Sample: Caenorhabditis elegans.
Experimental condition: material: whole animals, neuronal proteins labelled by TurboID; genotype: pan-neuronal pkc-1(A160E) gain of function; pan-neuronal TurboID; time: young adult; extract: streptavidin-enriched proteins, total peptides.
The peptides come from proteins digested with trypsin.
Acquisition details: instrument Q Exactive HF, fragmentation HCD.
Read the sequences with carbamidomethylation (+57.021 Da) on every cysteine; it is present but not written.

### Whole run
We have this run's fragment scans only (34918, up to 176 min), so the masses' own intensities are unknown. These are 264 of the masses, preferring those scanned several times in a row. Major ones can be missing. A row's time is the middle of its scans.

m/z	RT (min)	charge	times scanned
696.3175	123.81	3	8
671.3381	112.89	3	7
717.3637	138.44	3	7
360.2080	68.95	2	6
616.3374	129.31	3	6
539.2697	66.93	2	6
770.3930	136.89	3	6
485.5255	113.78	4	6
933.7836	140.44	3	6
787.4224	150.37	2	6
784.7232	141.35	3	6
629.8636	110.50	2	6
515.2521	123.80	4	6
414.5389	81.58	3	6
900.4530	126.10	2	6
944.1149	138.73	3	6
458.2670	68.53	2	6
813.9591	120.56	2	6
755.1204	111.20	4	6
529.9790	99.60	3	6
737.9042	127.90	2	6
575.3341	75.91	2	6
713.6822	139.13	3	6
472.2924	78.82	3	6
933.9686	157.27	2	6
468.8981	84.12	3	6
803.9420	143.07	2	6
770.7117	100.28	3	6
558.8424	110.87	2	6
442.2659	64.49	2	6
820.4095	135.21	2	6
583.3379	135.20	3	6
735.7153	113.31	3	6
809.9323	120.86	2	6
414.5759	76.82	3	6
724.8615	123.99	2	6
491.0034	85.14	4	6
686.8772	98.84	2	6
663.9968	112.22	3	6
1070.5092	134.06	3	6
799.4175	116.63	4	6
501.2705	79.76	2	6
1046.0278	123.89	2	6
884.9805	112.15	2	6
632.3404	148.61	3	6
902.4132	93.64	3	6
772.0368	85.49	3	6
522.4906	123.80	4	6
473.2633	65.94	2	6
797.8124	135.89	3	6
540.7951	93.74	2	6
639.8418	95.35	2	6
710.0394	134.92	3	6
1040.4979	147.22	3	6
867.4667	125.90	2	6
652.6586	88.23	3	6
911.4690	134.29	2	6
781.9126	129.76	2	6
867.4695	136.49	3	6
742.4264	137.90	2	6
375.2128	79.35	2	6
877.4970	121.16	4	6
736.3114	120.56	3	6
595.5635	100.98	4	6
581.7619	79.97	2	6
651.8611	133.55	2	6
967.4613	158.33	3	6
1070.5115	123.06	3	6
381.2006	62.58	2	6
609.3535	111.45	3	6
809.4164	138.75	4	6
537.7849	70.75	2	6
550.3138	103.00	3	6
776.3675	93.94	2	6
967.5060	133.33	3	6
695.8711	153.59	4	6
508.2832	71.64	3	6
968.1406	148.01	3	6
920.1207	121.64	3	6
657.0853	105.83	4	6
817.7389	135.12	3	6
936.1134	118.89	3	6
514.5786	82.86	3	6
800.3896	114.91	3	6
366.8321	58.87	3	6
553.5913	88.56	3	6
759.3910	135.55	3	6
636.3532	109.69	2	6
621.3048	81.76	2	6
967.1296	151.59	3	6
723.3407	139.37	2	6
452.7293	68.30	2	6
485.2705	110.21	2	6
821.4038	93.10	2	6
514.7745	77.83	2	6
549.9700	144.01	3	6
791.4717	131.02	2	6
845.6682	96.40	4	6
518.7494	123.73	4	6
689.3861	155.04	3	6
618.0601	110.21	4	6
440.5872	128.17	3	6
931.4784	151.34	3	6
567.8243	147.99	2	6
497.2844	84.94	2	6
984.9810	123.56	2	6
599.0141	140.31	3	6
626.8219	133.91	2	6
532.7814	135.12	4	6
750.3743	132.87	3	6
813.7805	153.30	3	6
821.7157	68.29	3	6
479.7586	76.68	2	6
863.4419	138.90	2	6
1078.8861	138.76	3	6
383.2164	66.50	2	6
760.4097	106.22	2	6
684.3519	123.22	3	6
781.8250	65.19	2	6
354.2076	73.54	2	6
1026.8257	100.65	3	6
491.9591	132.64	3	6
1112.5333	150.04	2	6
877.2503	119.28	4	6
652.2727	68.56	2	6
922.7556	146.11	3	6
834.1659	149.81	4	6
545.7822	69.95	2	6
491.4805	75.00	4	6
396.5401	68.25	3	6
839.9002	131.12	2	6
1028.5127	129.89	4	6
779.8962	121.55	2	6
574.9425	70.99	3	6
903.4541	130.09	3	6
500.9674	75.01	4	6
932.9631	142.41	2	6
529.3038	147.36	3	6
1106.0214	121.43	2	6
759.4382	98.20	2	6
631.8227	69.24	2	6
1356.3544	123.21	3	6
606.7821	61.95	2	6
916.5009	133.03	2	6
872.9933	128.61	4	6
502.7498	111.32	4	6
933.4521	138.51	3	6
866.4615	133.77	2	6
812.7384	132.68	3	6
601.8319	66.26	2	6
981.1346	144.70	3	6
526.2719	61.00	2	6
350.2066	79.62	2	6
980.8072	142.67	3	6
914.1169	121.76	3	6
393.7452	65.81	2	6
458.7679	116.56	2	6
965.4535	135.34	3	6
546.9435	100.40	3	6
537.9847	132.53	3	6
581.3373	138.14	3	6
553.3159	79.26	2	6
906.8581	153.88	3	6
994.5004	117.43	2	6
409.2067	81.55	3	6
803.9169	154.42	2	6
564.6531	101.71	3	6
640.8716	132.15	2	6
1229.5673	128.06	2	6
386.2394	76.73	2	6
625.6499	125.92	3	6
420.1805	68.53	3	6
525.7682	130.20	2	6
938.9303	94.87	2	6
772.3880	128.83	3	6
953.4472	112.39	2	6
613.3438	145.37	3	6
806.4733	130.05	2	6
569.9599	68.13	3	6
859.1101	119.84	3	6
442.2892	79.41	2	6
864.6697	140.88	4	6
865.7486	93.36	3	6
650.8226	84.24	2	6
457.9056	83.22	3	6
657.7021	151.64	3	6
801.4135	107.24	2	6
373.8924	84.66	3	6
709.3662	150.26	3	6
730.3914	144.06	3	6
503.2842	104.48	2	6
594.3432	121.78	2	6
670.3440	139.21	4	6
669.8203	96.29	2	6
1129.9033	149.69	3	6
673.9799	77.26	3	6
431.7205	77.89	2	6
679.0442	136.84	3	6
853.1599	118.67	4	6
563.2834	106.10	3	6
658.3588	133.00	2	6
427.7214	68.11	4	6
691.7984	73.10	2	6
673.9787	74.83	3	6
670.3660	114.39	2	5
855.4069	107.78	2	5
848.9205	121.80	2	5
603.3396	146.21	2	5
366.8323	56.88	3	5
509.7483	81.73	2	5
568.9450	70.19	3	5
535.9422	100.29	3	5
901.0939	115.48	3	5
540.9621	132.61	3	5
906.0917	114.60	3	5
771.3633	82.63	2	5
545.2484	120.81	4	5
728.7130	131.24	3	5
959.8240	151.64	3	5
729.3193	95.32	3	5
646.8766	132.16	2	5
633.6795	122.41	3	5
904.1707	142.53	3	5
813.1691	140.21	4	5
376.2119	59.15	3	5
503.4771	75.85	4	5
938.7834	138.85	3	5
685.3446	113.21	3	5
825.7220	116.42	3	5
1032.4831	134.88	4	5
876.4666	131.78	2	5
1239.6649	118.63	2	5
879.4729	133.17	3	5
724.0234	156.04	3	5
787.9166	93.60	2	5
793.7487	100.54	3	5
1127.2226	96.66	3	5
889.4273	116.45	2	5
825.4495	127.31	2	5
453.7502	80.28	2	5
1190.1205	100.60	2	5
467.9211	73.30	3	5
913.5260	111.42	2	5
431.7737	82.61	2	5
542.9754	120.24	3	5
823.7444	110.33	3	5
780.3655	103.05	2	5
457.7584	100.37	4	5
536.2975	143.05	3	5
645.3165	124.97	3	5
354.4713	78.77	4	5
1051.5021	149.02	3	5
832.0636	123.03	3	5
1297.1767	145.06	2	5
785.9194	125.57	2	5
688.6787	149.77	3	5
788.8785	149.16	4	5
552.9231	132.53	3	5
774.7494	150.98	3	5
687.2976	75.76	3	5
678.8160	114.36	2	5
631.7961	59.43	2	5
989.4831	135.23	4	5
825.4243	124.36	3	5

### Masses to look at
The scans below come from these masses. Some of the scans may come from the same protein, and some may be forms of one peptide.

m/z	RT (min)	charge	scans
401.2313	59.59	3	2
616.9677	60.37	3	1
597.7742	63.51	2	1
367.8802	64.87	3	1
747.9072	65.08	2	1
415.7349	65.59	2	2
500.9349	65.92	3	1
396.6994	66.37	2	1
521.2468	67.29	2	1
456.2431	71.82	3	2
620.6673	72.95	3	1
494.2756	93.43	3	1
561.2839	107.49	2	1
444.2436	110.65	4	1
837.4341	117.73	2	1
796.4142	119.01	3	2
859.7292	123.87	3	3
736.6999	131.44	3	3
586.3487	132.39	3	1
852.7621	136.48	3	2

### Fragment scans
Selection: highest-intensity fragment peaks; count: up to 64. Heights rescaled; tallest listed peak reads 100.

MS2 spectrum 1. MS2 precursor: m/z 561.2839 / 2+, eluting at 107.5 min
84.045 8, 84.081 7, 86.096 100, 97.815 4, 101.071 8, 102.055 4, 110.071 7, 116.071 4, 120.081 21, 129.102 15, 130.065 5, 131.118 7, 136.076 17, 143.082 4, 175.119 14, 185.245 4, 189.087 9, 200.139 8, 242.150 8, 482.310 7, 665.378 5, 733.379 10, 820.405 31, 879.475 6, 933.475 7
Fragment matches:
mz,ion
86.096,L/I immonium
120.081,F immonium
136.076,Y immonium
175.119,y1
189.087,b2
733.379,y5
820.405,y6
933.475,y7
Putative peptide: STISTFFYR [good]
Protein: Protein irg-7 (irg-7, A0A131MBU3)

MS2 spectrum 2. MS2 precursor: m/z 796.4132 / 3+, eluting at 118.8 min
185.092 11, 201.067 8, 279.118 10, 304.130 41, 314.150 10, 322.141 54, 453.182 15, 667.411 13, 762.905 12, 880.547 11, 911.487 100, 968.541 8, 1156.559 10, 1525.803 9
Fragment matches:
mz,ion
185.092,internal PS
279.118,internal FM
304.130,b3-H2O
322.141,b3
453.182,b4
667.411,y6
762.905,y14^2
880.547,y8
911.487,y17^2
Putative peptide: SSFMLPSIGSEELEGRPPINVK [good]
Protein: MHD domain-containing protein (apm-1, O01755)

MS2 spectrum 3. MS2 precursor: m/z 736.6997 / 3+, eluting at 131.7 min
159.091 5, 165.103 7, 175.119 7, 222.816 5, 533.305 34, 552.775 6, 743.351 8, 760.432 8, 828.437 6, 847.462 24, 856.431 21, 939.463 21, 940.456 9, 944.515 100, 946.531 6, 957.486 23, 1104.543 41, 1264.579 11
Fragment matches:
mz,ion
159.091,W immonium
175.119,y1
533.305,y5
552.775,b9^2
743.351,b6
760.432,y7
828.437,a7
847.462,y8
856.431,b7
939.463,b8-H2O
940.456,b8-NH3
944.515,y9
957.486,b8
1104.543,b9
1264.579,b10
Putative peptide: DDRLGWLTFCPSNLGTTVR [firm]
Protein: Probable arginine kinase F46H5.3 (F46H5.3, Q10454)

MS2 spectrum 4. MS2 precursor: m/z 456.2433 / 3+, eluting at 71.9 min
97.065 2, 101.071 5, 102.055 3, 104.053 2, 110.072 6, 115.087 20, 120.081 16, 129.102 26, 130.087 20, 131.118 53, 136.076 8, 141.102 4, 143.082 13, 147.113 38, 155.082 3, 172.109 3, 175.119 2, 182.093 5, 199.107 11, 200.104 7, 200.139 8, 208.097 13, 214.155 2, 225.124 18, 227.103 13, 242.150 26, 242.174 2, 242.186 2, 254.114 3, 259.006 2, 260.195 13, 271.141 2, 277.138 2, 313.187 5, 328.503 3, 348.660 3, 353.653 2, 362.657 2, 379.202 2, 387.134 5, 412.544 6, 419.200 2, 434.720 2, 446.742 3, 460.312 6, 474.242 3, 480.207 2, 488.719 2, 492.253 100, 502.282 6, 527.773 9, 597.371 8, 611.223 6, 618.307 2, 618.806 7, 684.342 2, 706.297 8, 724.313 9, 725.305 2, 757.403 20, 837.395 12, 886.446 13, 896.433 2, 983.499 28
Fragment matches:
mz,ion
101.071,Q immonium
102.055,E immonium
110.072,H immonium
115.087,internal AA-CO
129.102,y1-H2O
130.087,y1-NH3
143.082,internal AA
147.113,y1
172.109,internal QA-CO
199.107,internal PE-CO
200.104,internal QA
214.155,a2
225.124,b2-NH3
227.103,internal PE
242.150,b2
242.186,y2-H2O
260.195,y2
271.141,internal QAA
313.187,b3
379.202,y6^2
387.134,internal PEC
434.720,y7-H2O^2
460.312,y4
488.719,b9-H2O^2
492.253,y8^2
527.773,y9^2
597.371,y5
611.223,internal PECHS
618.806,y11-NH3^2
724.313,internal PECHSL
757.403,y6
886.446,y7
983.499,y8
Putative peptide: LQAAPECHSLLK [firm]
Protein: Probable arginine kinase F46H5.3 (F46H5.3, Q10454)

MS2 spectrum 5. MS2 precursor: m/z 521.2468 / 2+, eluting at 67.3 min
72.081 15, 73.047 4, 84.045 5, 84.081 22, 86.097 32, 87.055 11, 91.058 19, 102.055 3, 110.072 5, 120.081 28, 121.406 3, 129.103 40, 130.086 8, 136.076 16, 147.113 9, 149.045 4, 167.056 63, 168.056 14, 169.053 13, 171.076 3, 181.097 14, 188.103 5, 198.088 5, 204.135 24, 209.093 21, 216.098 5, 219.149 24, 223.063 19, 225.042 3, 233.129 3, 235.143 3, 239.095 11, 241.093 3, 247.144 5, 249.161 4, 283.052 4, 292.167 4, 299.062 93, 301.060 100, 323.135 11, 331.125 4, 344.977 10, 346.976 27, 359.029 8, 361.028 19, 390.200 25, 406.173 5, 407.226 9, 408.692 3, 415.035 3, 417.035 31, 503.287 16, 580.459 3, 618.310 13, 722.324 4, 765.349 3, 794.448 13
Fragment matches:
mz,ion
84.045,a1
84.081,K-NH3 immonium
86.097,L/I immonium
87.055,N immonium
102.055,E immonium
129.103,y1-H2O
130.086,y1-NH3
147.113,y1
181.097,a2
204.135,y2
209.093,b2
323.135,b3
331.125,internal NTD
390.200,y4
406.173,b4-H2O
408.692,y8-NH3^2
503.287,y5
618.310,y6
Putative peptide: [Gln->pyro-Glu]-QPNTDLGEGK [firm]
Protein: Probable arginine kinase F46H5.3 (F46H5.3, Q10454)

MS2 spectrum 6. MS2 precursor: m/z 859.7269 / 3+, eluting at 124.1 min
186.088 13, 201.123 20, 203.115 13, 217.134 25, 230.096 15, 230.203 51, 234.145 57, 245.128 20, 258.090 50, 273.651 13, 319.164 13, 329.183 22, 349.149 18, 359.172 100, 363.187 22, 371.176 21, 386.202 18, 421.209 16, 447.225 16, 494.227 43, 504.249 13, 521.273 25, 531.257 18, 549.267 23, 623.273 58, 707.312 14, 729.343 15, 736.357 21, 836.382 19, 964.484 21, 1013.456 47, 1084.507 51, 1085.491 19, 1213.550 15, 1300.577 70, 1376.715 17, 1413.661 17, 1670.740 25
Fragment matches:
mz,ion
186.088,internal QG
201.123,b2
217.134,internal PF-CO
230.096,internal PC-CO
234.145,y2
245.128,internal PF
258.090,internal PC
329.183,b3
349.149,internal QGY
359.172,internal PFN
363.187,y3
371.176,internal PCL
386.202,b4
494.227,y4
521.273,a5
531.257,b5-H2O
549.267,b5
623.273,y5
729.343,internal PFNPCL
736.357,y6
1013.456,y8
1084.507,y9
1213.550,y10
1300.577,y11
1413.661,y12
1670.740,y14
Putative peptide: SLQGYPFNPCLSEANYLEMESK [firm]
Protein: Probable arginine kinase F46H5.3 (F46H5.3, Q10454)

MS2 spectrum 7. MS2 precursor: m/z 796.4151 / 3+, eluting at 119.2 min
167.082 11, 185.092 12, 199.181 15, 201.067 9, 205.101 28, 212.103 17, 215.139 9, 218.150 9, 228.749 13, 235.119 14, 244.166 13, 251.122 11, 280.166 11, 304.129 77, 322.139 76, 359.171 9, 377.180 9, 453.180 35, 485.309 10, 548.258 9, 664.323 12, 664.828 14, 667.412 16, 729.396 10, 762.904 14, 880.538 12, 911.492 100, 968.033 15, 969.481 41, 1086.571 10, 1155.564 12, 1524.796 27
Same precursor as scan 2 and at about the same time. The peaks in common include scan 2's b3, b4, y6, y8, y14^2 and y17^2.
Fragment matches:
mz,ion
167.082,internal PS-H2O
185.092,internal PS
304.129,b3-H2O
322.139,b3
453.180,b4
548.258,b5-H2O
667.412,y6
762.904,y14^2
880.538,y8
911.492,y17^2
968.033,y18^2
1524.796,y14
Putative peptide: SSFMLPSIGSEELEGRPPINVK [good]
Protein: MHD domain-containing protein (apm-1, O01755)

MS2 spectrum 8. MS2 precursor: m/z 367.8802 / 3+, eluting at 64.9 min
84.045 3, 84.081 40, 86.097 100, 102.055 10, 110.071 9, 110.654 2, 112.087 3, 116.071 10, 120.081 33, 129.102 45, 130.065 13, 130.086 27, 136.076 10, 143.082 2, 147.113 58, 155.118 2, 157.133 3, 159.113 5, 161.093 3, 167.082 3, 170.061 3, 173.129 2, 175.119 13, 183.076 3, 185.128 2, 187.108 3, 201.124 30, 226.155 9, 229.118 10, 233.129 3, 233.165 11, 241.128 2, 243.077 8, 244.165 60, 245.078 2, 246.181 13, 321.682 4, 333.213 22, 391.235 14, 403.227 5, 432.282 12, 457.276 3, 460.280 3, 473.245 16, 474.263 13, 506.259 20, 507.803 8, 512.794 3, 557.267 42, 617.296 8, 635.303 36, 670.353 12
Fragment matches:
mz,ion
84.081,K-NH3 immonium
86.097,L/I immonium
112.087,R-NH3 immonium
129.102,y1-H2O
130.086,y1-NH3
147.113,y1
161.093,a2
246.181,y2
333.213,y3
432.282,y4
457.276,y8^2
507.803,y9^2
557.267,b5
670.353,b6
Putative peptide: STRPDIVSVK [firm]
Protein: BIG2 domain-containing protein (npp-12, P91495)

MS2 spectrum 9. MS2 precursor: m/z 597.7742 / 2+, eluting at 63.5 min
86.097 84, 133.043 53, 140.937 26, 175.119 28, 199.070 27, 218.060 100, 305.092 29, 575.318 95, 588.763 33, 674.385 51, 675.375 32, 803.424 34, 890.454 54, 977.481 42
Fragment matches:
mz,ion
133.043,a1
175.119,y1
218.060,b2
305.092,b3
575.318,y5
588.763,precursor-H2O^2
674.385,y6
803.424,y7
890.454,y8
977.481,y9
Putative peptide: CGSSEVTEAVR [firm]
Protein: BIG2 domain-containing protein (npp-12, P91495)

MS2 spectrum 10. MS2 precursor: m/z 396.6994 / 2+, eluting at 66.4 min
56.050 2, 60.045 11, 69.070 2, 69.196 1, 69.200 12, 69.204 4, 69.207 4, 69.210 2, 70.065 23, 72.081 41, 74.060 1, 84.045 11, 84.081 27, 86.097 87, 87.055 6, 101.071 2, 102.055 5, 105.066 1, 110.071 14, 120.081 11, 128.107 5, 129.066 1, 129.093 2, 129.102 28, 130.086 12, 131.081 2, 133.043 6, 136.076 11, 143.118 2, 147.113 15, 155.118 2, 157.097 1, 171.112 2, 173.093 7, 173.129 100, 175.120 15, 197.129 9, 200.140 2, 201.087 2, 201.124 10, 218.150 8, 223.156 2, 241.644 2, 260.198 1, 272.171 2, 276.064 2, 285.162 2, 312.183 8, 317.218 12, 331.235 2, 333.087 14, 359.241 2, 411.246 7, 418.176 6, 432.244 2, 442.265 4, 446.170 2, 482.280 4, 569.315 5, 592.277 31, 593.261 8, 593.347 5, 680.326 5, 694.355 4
Fragment matches:
mz,ion
60.045,a1
84.081,K-NH3 immonium
86.097,L/I immonium
129.102,y1-H2O
130.086,y1-NH3
133.043,C(cam) immonium
143.118,internal GL-CO
147.113,y1
171.112,internal GL
173.129,a2
201.124,b2
260.198,y2
276.064,internal CD
317.218,y3
333.087,internal CDG
432.244,y4
446.170,internal ICDG
592.277,y5
Putative peptide: SICDGLK [good]
Protein: Probable arginine kinase F46H5.3 (F46H5.3, Q10454)

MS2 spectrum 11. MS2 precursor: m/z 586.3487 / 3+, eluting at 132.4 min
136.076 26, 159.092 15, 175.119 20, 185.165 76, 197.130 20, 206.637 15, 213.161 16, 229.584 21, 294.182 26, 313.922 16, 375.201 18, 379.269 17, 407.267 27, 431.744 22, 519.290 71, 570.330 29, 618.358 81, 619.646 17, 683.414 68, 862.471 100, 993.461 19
Fragment matches:
mz,ion
136.076,Y immonium
175.119,y1
185.165,a2
197.130,internal VP
213.161,b2
294.182,internal VPP
379.269,a4
407.267,b4
431.744,y7^2
519.290,y4
570.330,internal PPVIY
618.358,y5
683.414,internal PPVIYL
Putative peptide: IVPPVIYLPFVSEKR [good]
Protein: BIG2 domain-containing protein (npp-12, P91495)

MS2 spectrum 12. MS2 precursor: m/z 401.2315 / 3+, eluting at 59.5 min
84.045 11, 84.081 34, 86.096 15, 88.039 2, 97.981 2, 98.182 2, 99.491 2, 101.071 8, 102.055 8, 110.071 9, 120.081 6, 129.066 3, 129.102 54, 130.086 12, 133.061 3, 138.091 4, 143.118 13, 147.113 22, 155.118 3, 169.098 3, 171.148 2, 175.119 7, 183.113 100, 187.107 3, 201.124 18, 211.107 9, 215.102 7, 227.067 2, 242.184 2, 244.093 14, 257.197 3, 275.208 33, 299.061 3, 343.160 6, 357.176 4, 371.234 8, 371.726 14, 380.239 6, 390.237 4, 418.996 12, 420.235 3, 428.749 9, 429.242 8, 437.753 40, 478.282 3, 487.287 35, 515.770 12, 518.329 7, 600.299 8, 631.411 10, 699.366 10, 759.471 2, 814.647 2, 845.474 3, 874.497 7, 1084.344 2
Fragment matches:
mz,ion
84.045,E-H2O immonium
84.081,K-NH3 immonium
86.096,L/I immonium
88.039,D immonium
101.071,Q immonium
102.055,a1
129.102,y1-H2O
130.086,y1-NH3
147.113,y1
187.107,y3-NH3^2
201.124,a2
211.107,b2-H2O
215.102,internal VD
242.184,internal LK
244.093,internal DQ
257.197,y2-H2O
275.208,y2
343.160,internal VDQ
357.176,internal DQL
371.234,y6-H2O^2
371.726,y6-NH3^2
380.239,y6^2
390.237,y3
428.749,y7-H2O^2
429.242,y7-NH3^2
437.753,y7^2
478.282,y8-H2O^2
487.287,y8^2
518.329,y4
631.411,y5
759.471,y6
874.497,y7
Putative peptide: EVVDQLKDKK [firm]
Protein: Probable arginine kinase F46H5.3 (F46H5.3, Q10454)

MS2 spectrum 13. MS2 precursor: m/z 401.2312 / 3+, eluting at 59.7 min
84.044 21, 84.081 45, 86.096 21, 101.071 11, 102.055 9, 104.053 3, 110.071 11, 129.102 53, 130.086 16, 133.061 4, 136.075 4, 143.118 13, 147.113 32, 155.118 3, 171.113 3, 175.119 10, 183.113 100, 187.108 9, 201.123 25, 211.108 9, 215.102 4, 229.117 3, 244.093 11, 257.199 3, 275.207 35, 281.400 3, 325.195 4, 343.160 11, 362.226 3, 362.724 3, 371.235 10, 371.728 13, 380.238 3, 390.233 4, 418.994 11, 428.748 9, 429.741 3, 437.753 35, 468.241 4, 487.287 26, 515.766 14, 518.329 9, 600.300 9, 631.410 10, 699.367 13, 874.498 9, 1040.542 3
Same precursor as scan 12 and at about the same time. Shared peaks include that scan's y2, y3, y4, y5, y6^2, y7, y7^2 and y8^2.
Fragment matches:
mz,ion
84.044,E-H2O immonium
84.081,K-NH3 immonium
86.096,L/I immonium
101.071,Q immonium
102.055,a1
129.102,y1-H2O
130.086,y1-NH3
147.113,y1
187.108,y3-NH3^2
201.123,a2
211.108,b2-H2O
215.102,internal VD
229.117,b2
244.093,internal DQ
275.207,y2
325.195,y8^3
343.160,internal VDQ
371.235,y6-H2O^2
371.728,y6-NH3^2
380.238,y6^2
390.233,y3
428.748,y7-H2O^2
437.753,y7^2
487.287,y8^2
518.329,y4
631.410,y5
874.498,y7
Putative peptide: EVVDQLKDKK [firm]
Protein: Probable arginine kinase F46H5.3 (F46H5.3, Q10454)

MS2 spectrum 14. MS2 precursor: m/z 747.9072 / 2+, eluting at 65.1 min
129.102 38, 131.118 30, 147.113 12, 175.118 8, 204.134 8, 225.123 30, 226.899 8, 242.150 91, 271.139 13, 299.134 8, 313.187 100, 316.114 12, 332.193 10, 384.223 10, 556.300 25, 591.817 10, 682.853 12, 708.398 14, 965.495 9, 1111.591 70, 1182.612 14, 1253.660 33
Relative to scan 4, this peptide measures about 128.09 Da heavier. Recurring here: that scan's b2, b3 and y1. Moved by the same mass, divided by the ion's charge: scan 4's y8 to 1111.591 (y9 here), y8^2 to 556.300 (y9^2 here), y9^2 to 591.817 (y10^2 here).
Fragment matches:
mz,ion
129.102,y1-H2O
147.113,y1
225.123,b2-NH3
242.150,b2
271.139,internal QAA
313.187,b3
384.223,b4
556.300,y9^2
591.817,y10^2
682.853,y12-NH3^2
1111.591,y9
1253.660,y11
Putative peptide: LQAAPECHSLLKK [good]
Protein: Probable arginine kinase F46H5.3 (F46H5.3, Q10454)

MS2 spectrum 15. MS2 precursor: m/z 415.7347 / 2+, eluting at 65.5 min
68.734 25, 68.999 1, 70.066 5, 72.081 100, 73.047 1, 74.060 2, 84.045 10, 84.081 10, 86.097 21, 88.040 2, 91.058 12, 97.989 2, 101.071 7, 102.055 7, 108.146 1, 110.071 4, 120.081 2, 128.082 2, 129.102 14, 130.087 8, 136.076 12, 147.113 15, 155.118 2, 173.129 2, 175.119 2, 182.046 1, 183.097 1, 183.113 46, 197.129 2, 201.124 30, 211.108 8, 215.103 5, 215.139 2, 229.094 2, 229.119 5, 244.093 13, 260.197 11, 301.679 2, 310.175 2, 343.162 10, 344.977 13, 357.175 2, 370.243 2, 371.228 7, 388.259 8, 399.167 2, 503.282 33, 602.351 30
Compared with scan 13, the neutral mass is about 371.22 Da lighter. The peaks in common include that scan's b2 and y1. Shifted by that mass, divided by the ion's charge: scan 13's y5 to 260.197 (y2 here), y7 to 503.282 (y4 here), y8^2 to 301.679 (y5^2 here).
Fragment matches:
mz,ion
72.081,V immonium
84.045,E-H2O immonium
84.081,K-NH3 immonium
86.097,L/I immonium
88.040,D immonium
101.071,Q immonium
102.055,a1
129.102,y1-H2O
130.087,y1-NH3
147.113,y1
201.124,a2
211.108,b2-H2O
215.103,internal VD
229.119,b2
244.093,internal DQ
260.197,y2
301.679,y5^2
310.175,b3-H2O
343.162,internal VDQ
357.175,internal DQL
370.243,y3-H2O
371.228,y3-NH3
388.259,y3
503.282,y4
602.351,y5
Putative peptide: EVVDQLK [good]
Protein: Probable arginine kinase F46H5.3 (F46H5.3, Q10454)

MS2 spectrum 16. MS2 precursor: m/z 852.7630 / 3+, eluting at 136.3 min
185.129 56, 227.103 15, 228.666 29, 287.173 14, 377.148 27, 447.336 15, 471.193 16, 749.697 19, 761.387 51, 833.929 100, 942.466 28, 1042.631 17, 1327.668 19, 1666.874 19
Fragment matches:
mz,ion
185.129,b2
227.103,internal PE
377.148,internal FDN
761.387,y7
833.929,y15^2
1327.668,y12
Putative peptide: AIFDNITDPELAGKYFPLDGMTK [tentative]
Protein: Probable arginine kinase F46H5.3 (F46H5.3, Q10454), if the peptide is right

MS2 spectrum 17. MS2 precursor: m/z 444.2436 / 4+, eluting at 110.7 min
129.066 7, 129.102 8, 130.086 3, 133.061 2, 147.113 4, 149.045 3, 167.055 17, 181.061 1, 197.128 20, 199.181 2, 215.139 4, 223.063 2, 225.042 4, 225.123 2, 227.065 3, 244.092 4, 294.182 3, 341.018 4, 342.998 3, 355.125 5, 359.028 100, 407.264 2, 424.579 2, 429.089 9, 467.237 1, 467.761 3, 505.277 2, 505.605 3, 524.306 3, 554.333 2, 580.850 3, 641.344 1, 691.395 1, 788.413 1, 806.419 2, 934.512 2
Fragment matches:
mz,ion
129.102,y1-H2O
130.086,y1-NH3
147.113,y1
215.139,a2
225.123,b2-H2O
294.182,y2
407.264,y3
467.761,y7^2
524.306,y8^2
554.333,y4
580.850,y9^2
691.395,y5
788.413,y6-H2O
806.419,y6
934.512,y7
Putative peptide: EIQDQLIKDHFLFK [good]
Protein: Probable arginine kinase F46H5.3 (F46H5.3, Q10454)

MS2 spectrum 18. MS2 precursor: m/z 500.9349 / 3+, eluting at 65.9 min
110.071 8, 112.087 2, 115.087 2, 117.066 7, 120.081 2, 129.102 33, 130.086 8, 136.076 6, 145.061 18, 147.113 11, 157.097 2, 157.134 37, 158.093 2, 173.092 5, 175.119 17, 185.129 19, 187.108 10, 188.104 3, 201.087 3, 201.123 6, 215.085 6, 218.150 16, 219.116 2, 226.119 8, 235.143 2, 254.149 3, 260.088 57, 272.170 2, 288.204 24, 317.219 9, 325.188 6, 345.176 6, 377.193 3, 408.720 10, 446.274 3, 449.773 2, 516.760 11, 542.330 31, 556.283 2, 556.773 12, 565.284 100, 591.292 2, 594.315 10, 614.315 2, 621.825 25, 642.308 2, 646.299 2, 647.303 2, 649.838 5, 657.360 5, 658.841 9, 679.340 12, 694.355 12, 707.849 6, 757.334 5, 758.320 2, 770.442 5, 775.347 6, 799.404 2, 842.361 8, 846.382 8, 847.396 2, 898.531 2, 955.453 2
Fragment matches:
mz,ion
129.102,y1-H2O
130.086,y1-NH3
147.113,y1
157.134,a2
185.129,b2
201.123,y2-NH3
218.150,y2
317.219,y3
325.188,internal PQV
449.773,y8^2
542.330,y5
594.315,y11^2
649.838,y12-H2O^2
657.360,y6
658.841,y12^2
694.355,y13^2
770.442,y7
898.531,y8
Putative peptide: LAESSDKIDPQVAK [firm]
Protein: Nuclear anchorage protein 1 (anc-1, Q9N4M4)

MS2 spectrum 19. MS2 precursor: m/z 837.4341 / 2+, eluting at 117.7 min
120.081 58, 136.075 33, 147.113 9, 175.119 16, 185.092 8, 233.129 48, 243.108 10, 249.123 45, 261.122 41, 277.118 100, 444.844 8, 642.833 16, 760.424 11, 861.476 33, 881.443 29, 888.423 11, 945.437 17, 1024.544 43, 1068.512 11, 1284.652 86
Fragment matches:
mz,ion
120.081,F immonium
136.075,Y immonium
175.119,y1
233.129,internal PY-CO
249.123,a2
261.122,internal PY
277.118,b2
642.833,y11^2
760.424,y7
861.476,y8
1024.544,y9
1284.652,y11
Putative peptide: FEIPYYTTSGLQVR [good]
Protein: MHD domain-containing protein (apm-1, O01755)

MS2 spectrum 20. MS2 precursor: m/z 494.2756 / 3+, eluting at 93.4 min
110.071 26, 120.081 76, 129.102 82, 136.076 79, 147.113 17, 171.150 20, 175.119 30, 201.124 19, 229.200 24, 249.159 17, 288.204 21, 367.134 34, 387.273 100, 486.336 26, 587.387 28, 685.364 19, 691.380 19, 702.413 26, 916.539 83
Fragment matches:
mz,ion
110.071,H immonium
129.102,a2
175.119,y1
201.124,internal VT
288.204,y2
367.134,internal GDGH
387.273,y3
486.336,y4
587.387,y5
691.380,y13^2
702.413,y6
916.539,y8
Putative peptide: VGDGHVTLDTVVLR [firm]
Protein: BIG2 domain-containing protein (npp-12, P91495)

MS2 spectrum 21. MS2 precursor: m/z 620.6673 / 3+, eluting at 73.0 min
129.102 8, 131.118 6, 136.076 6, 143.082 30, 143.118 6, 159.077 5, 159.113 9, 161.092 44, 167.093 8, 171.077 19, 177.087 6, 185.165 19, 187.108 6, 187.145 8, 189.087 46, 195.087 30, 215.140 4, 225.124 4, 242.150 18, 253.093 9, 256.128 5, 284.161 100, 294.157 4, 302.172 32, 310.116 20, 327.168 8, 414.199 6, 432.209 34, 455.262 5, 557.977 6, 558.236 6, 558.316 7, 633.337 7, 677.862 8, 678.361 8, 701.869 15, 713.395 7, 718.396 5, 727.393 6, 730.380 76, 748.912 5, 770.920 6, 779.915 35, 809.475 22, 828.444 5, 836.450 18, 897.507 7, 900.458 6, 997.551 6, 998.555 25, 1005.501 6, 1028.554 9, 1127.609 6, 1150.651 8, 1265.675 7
Fragment matches: none
Putative peptide: unassigned

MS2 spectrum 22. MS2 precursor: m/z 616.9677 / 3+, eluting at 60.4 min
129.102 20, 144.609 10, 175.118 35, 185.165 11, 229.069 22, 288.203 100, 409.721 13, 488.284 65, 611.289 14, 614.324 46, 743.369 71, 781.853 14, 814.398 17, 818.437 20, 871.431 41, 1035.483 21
Fragment matches:
mz,ion
175.118,y1
288.203,y2
409.721,y7^2
488.284,y4
611.289,precursor-NH3^3
614.324,b5
743.369,b6
814.398,b7
818.437,y7
871.431,b8
1035.483,y9
Putative peptide: RIETNEAGCSDKAEIR [firm]
Protein: BIG2 domain-containing protein (npp-12, P91495)

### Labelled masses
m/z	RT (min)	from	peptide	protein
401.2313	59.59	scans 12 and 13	EVVDQLKDKK	F46H5.3
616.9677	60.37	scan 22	RIETNEAGCSDKAEIR	npp-12
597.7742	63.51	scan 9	CGSSEVTEAVR	npp-12
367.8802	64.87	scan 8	STRPDIVSVK	npp-12
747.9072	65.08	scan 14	LQAAPECHSLLKK	F46H5.3
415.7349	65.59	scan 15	EVVDQLK	F46H5.3
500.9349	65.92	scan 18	LAESSDKIDPQVAK	anc-1
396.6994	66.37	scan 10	SICDGLK	F46H5.3
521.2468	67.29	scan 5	[Gln->pyro-Glu]-QPNTDLGEGK	F46H5.3
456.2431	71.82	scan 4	LQAAPECHSLLK	F46H5.3
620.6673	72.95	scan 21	no label	-
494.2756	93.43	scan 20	VGDGHVTLDTVVLR	npp-12
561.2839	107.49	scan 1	STISTFFYR	irg-7
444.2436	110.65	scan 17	EIQDQLIKDHFLFK	F46H5.3
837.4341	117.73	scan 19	FEIPYYTTSGLQVR	apm-1
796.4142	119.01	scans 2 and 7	SSFMLPSIGSEELEGRPPINVK	apm-1
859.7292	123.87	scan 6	SLQGYPFNPCLSEANYLEMESK	F46H5.3
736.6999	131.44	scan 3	DDRLGWLTFCPSNLGTTVR	F46H5.3
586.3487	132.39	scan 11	IVPPVIYLPFVSEKR	npp-12
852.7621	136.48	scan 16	AIFDNITDPELAGKYFPLDGMTK (uncertain)	F46H5.3, if the peptide is right

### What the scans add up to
- Scans 2, 7 and 19: 2 peptides of MHD domain-containing protein (apm-1, O01755). These scans cover residues 361-396 of its 426 residues.
- Scans 3, 4, 5, 6, 10, 12, 13, 14, 15 and 17: 9 peptides of Probable arginine kinase F46H5.3 (F46H5.3, Q10454). These scans cover residues 55-67, 72-81, 137-146, 170-191, 217-230, 303-321 and 339-345 of its 396 residues. Scan 16 may belong here too.
- Scans 8, 9, 11, 20 and 22: 5 peptides of BIG2 domain-containing protein (npp-12, P91495). These scans cover residues 54-79, 442-456, 682-692 and 1066-1079 of its 1847 residues.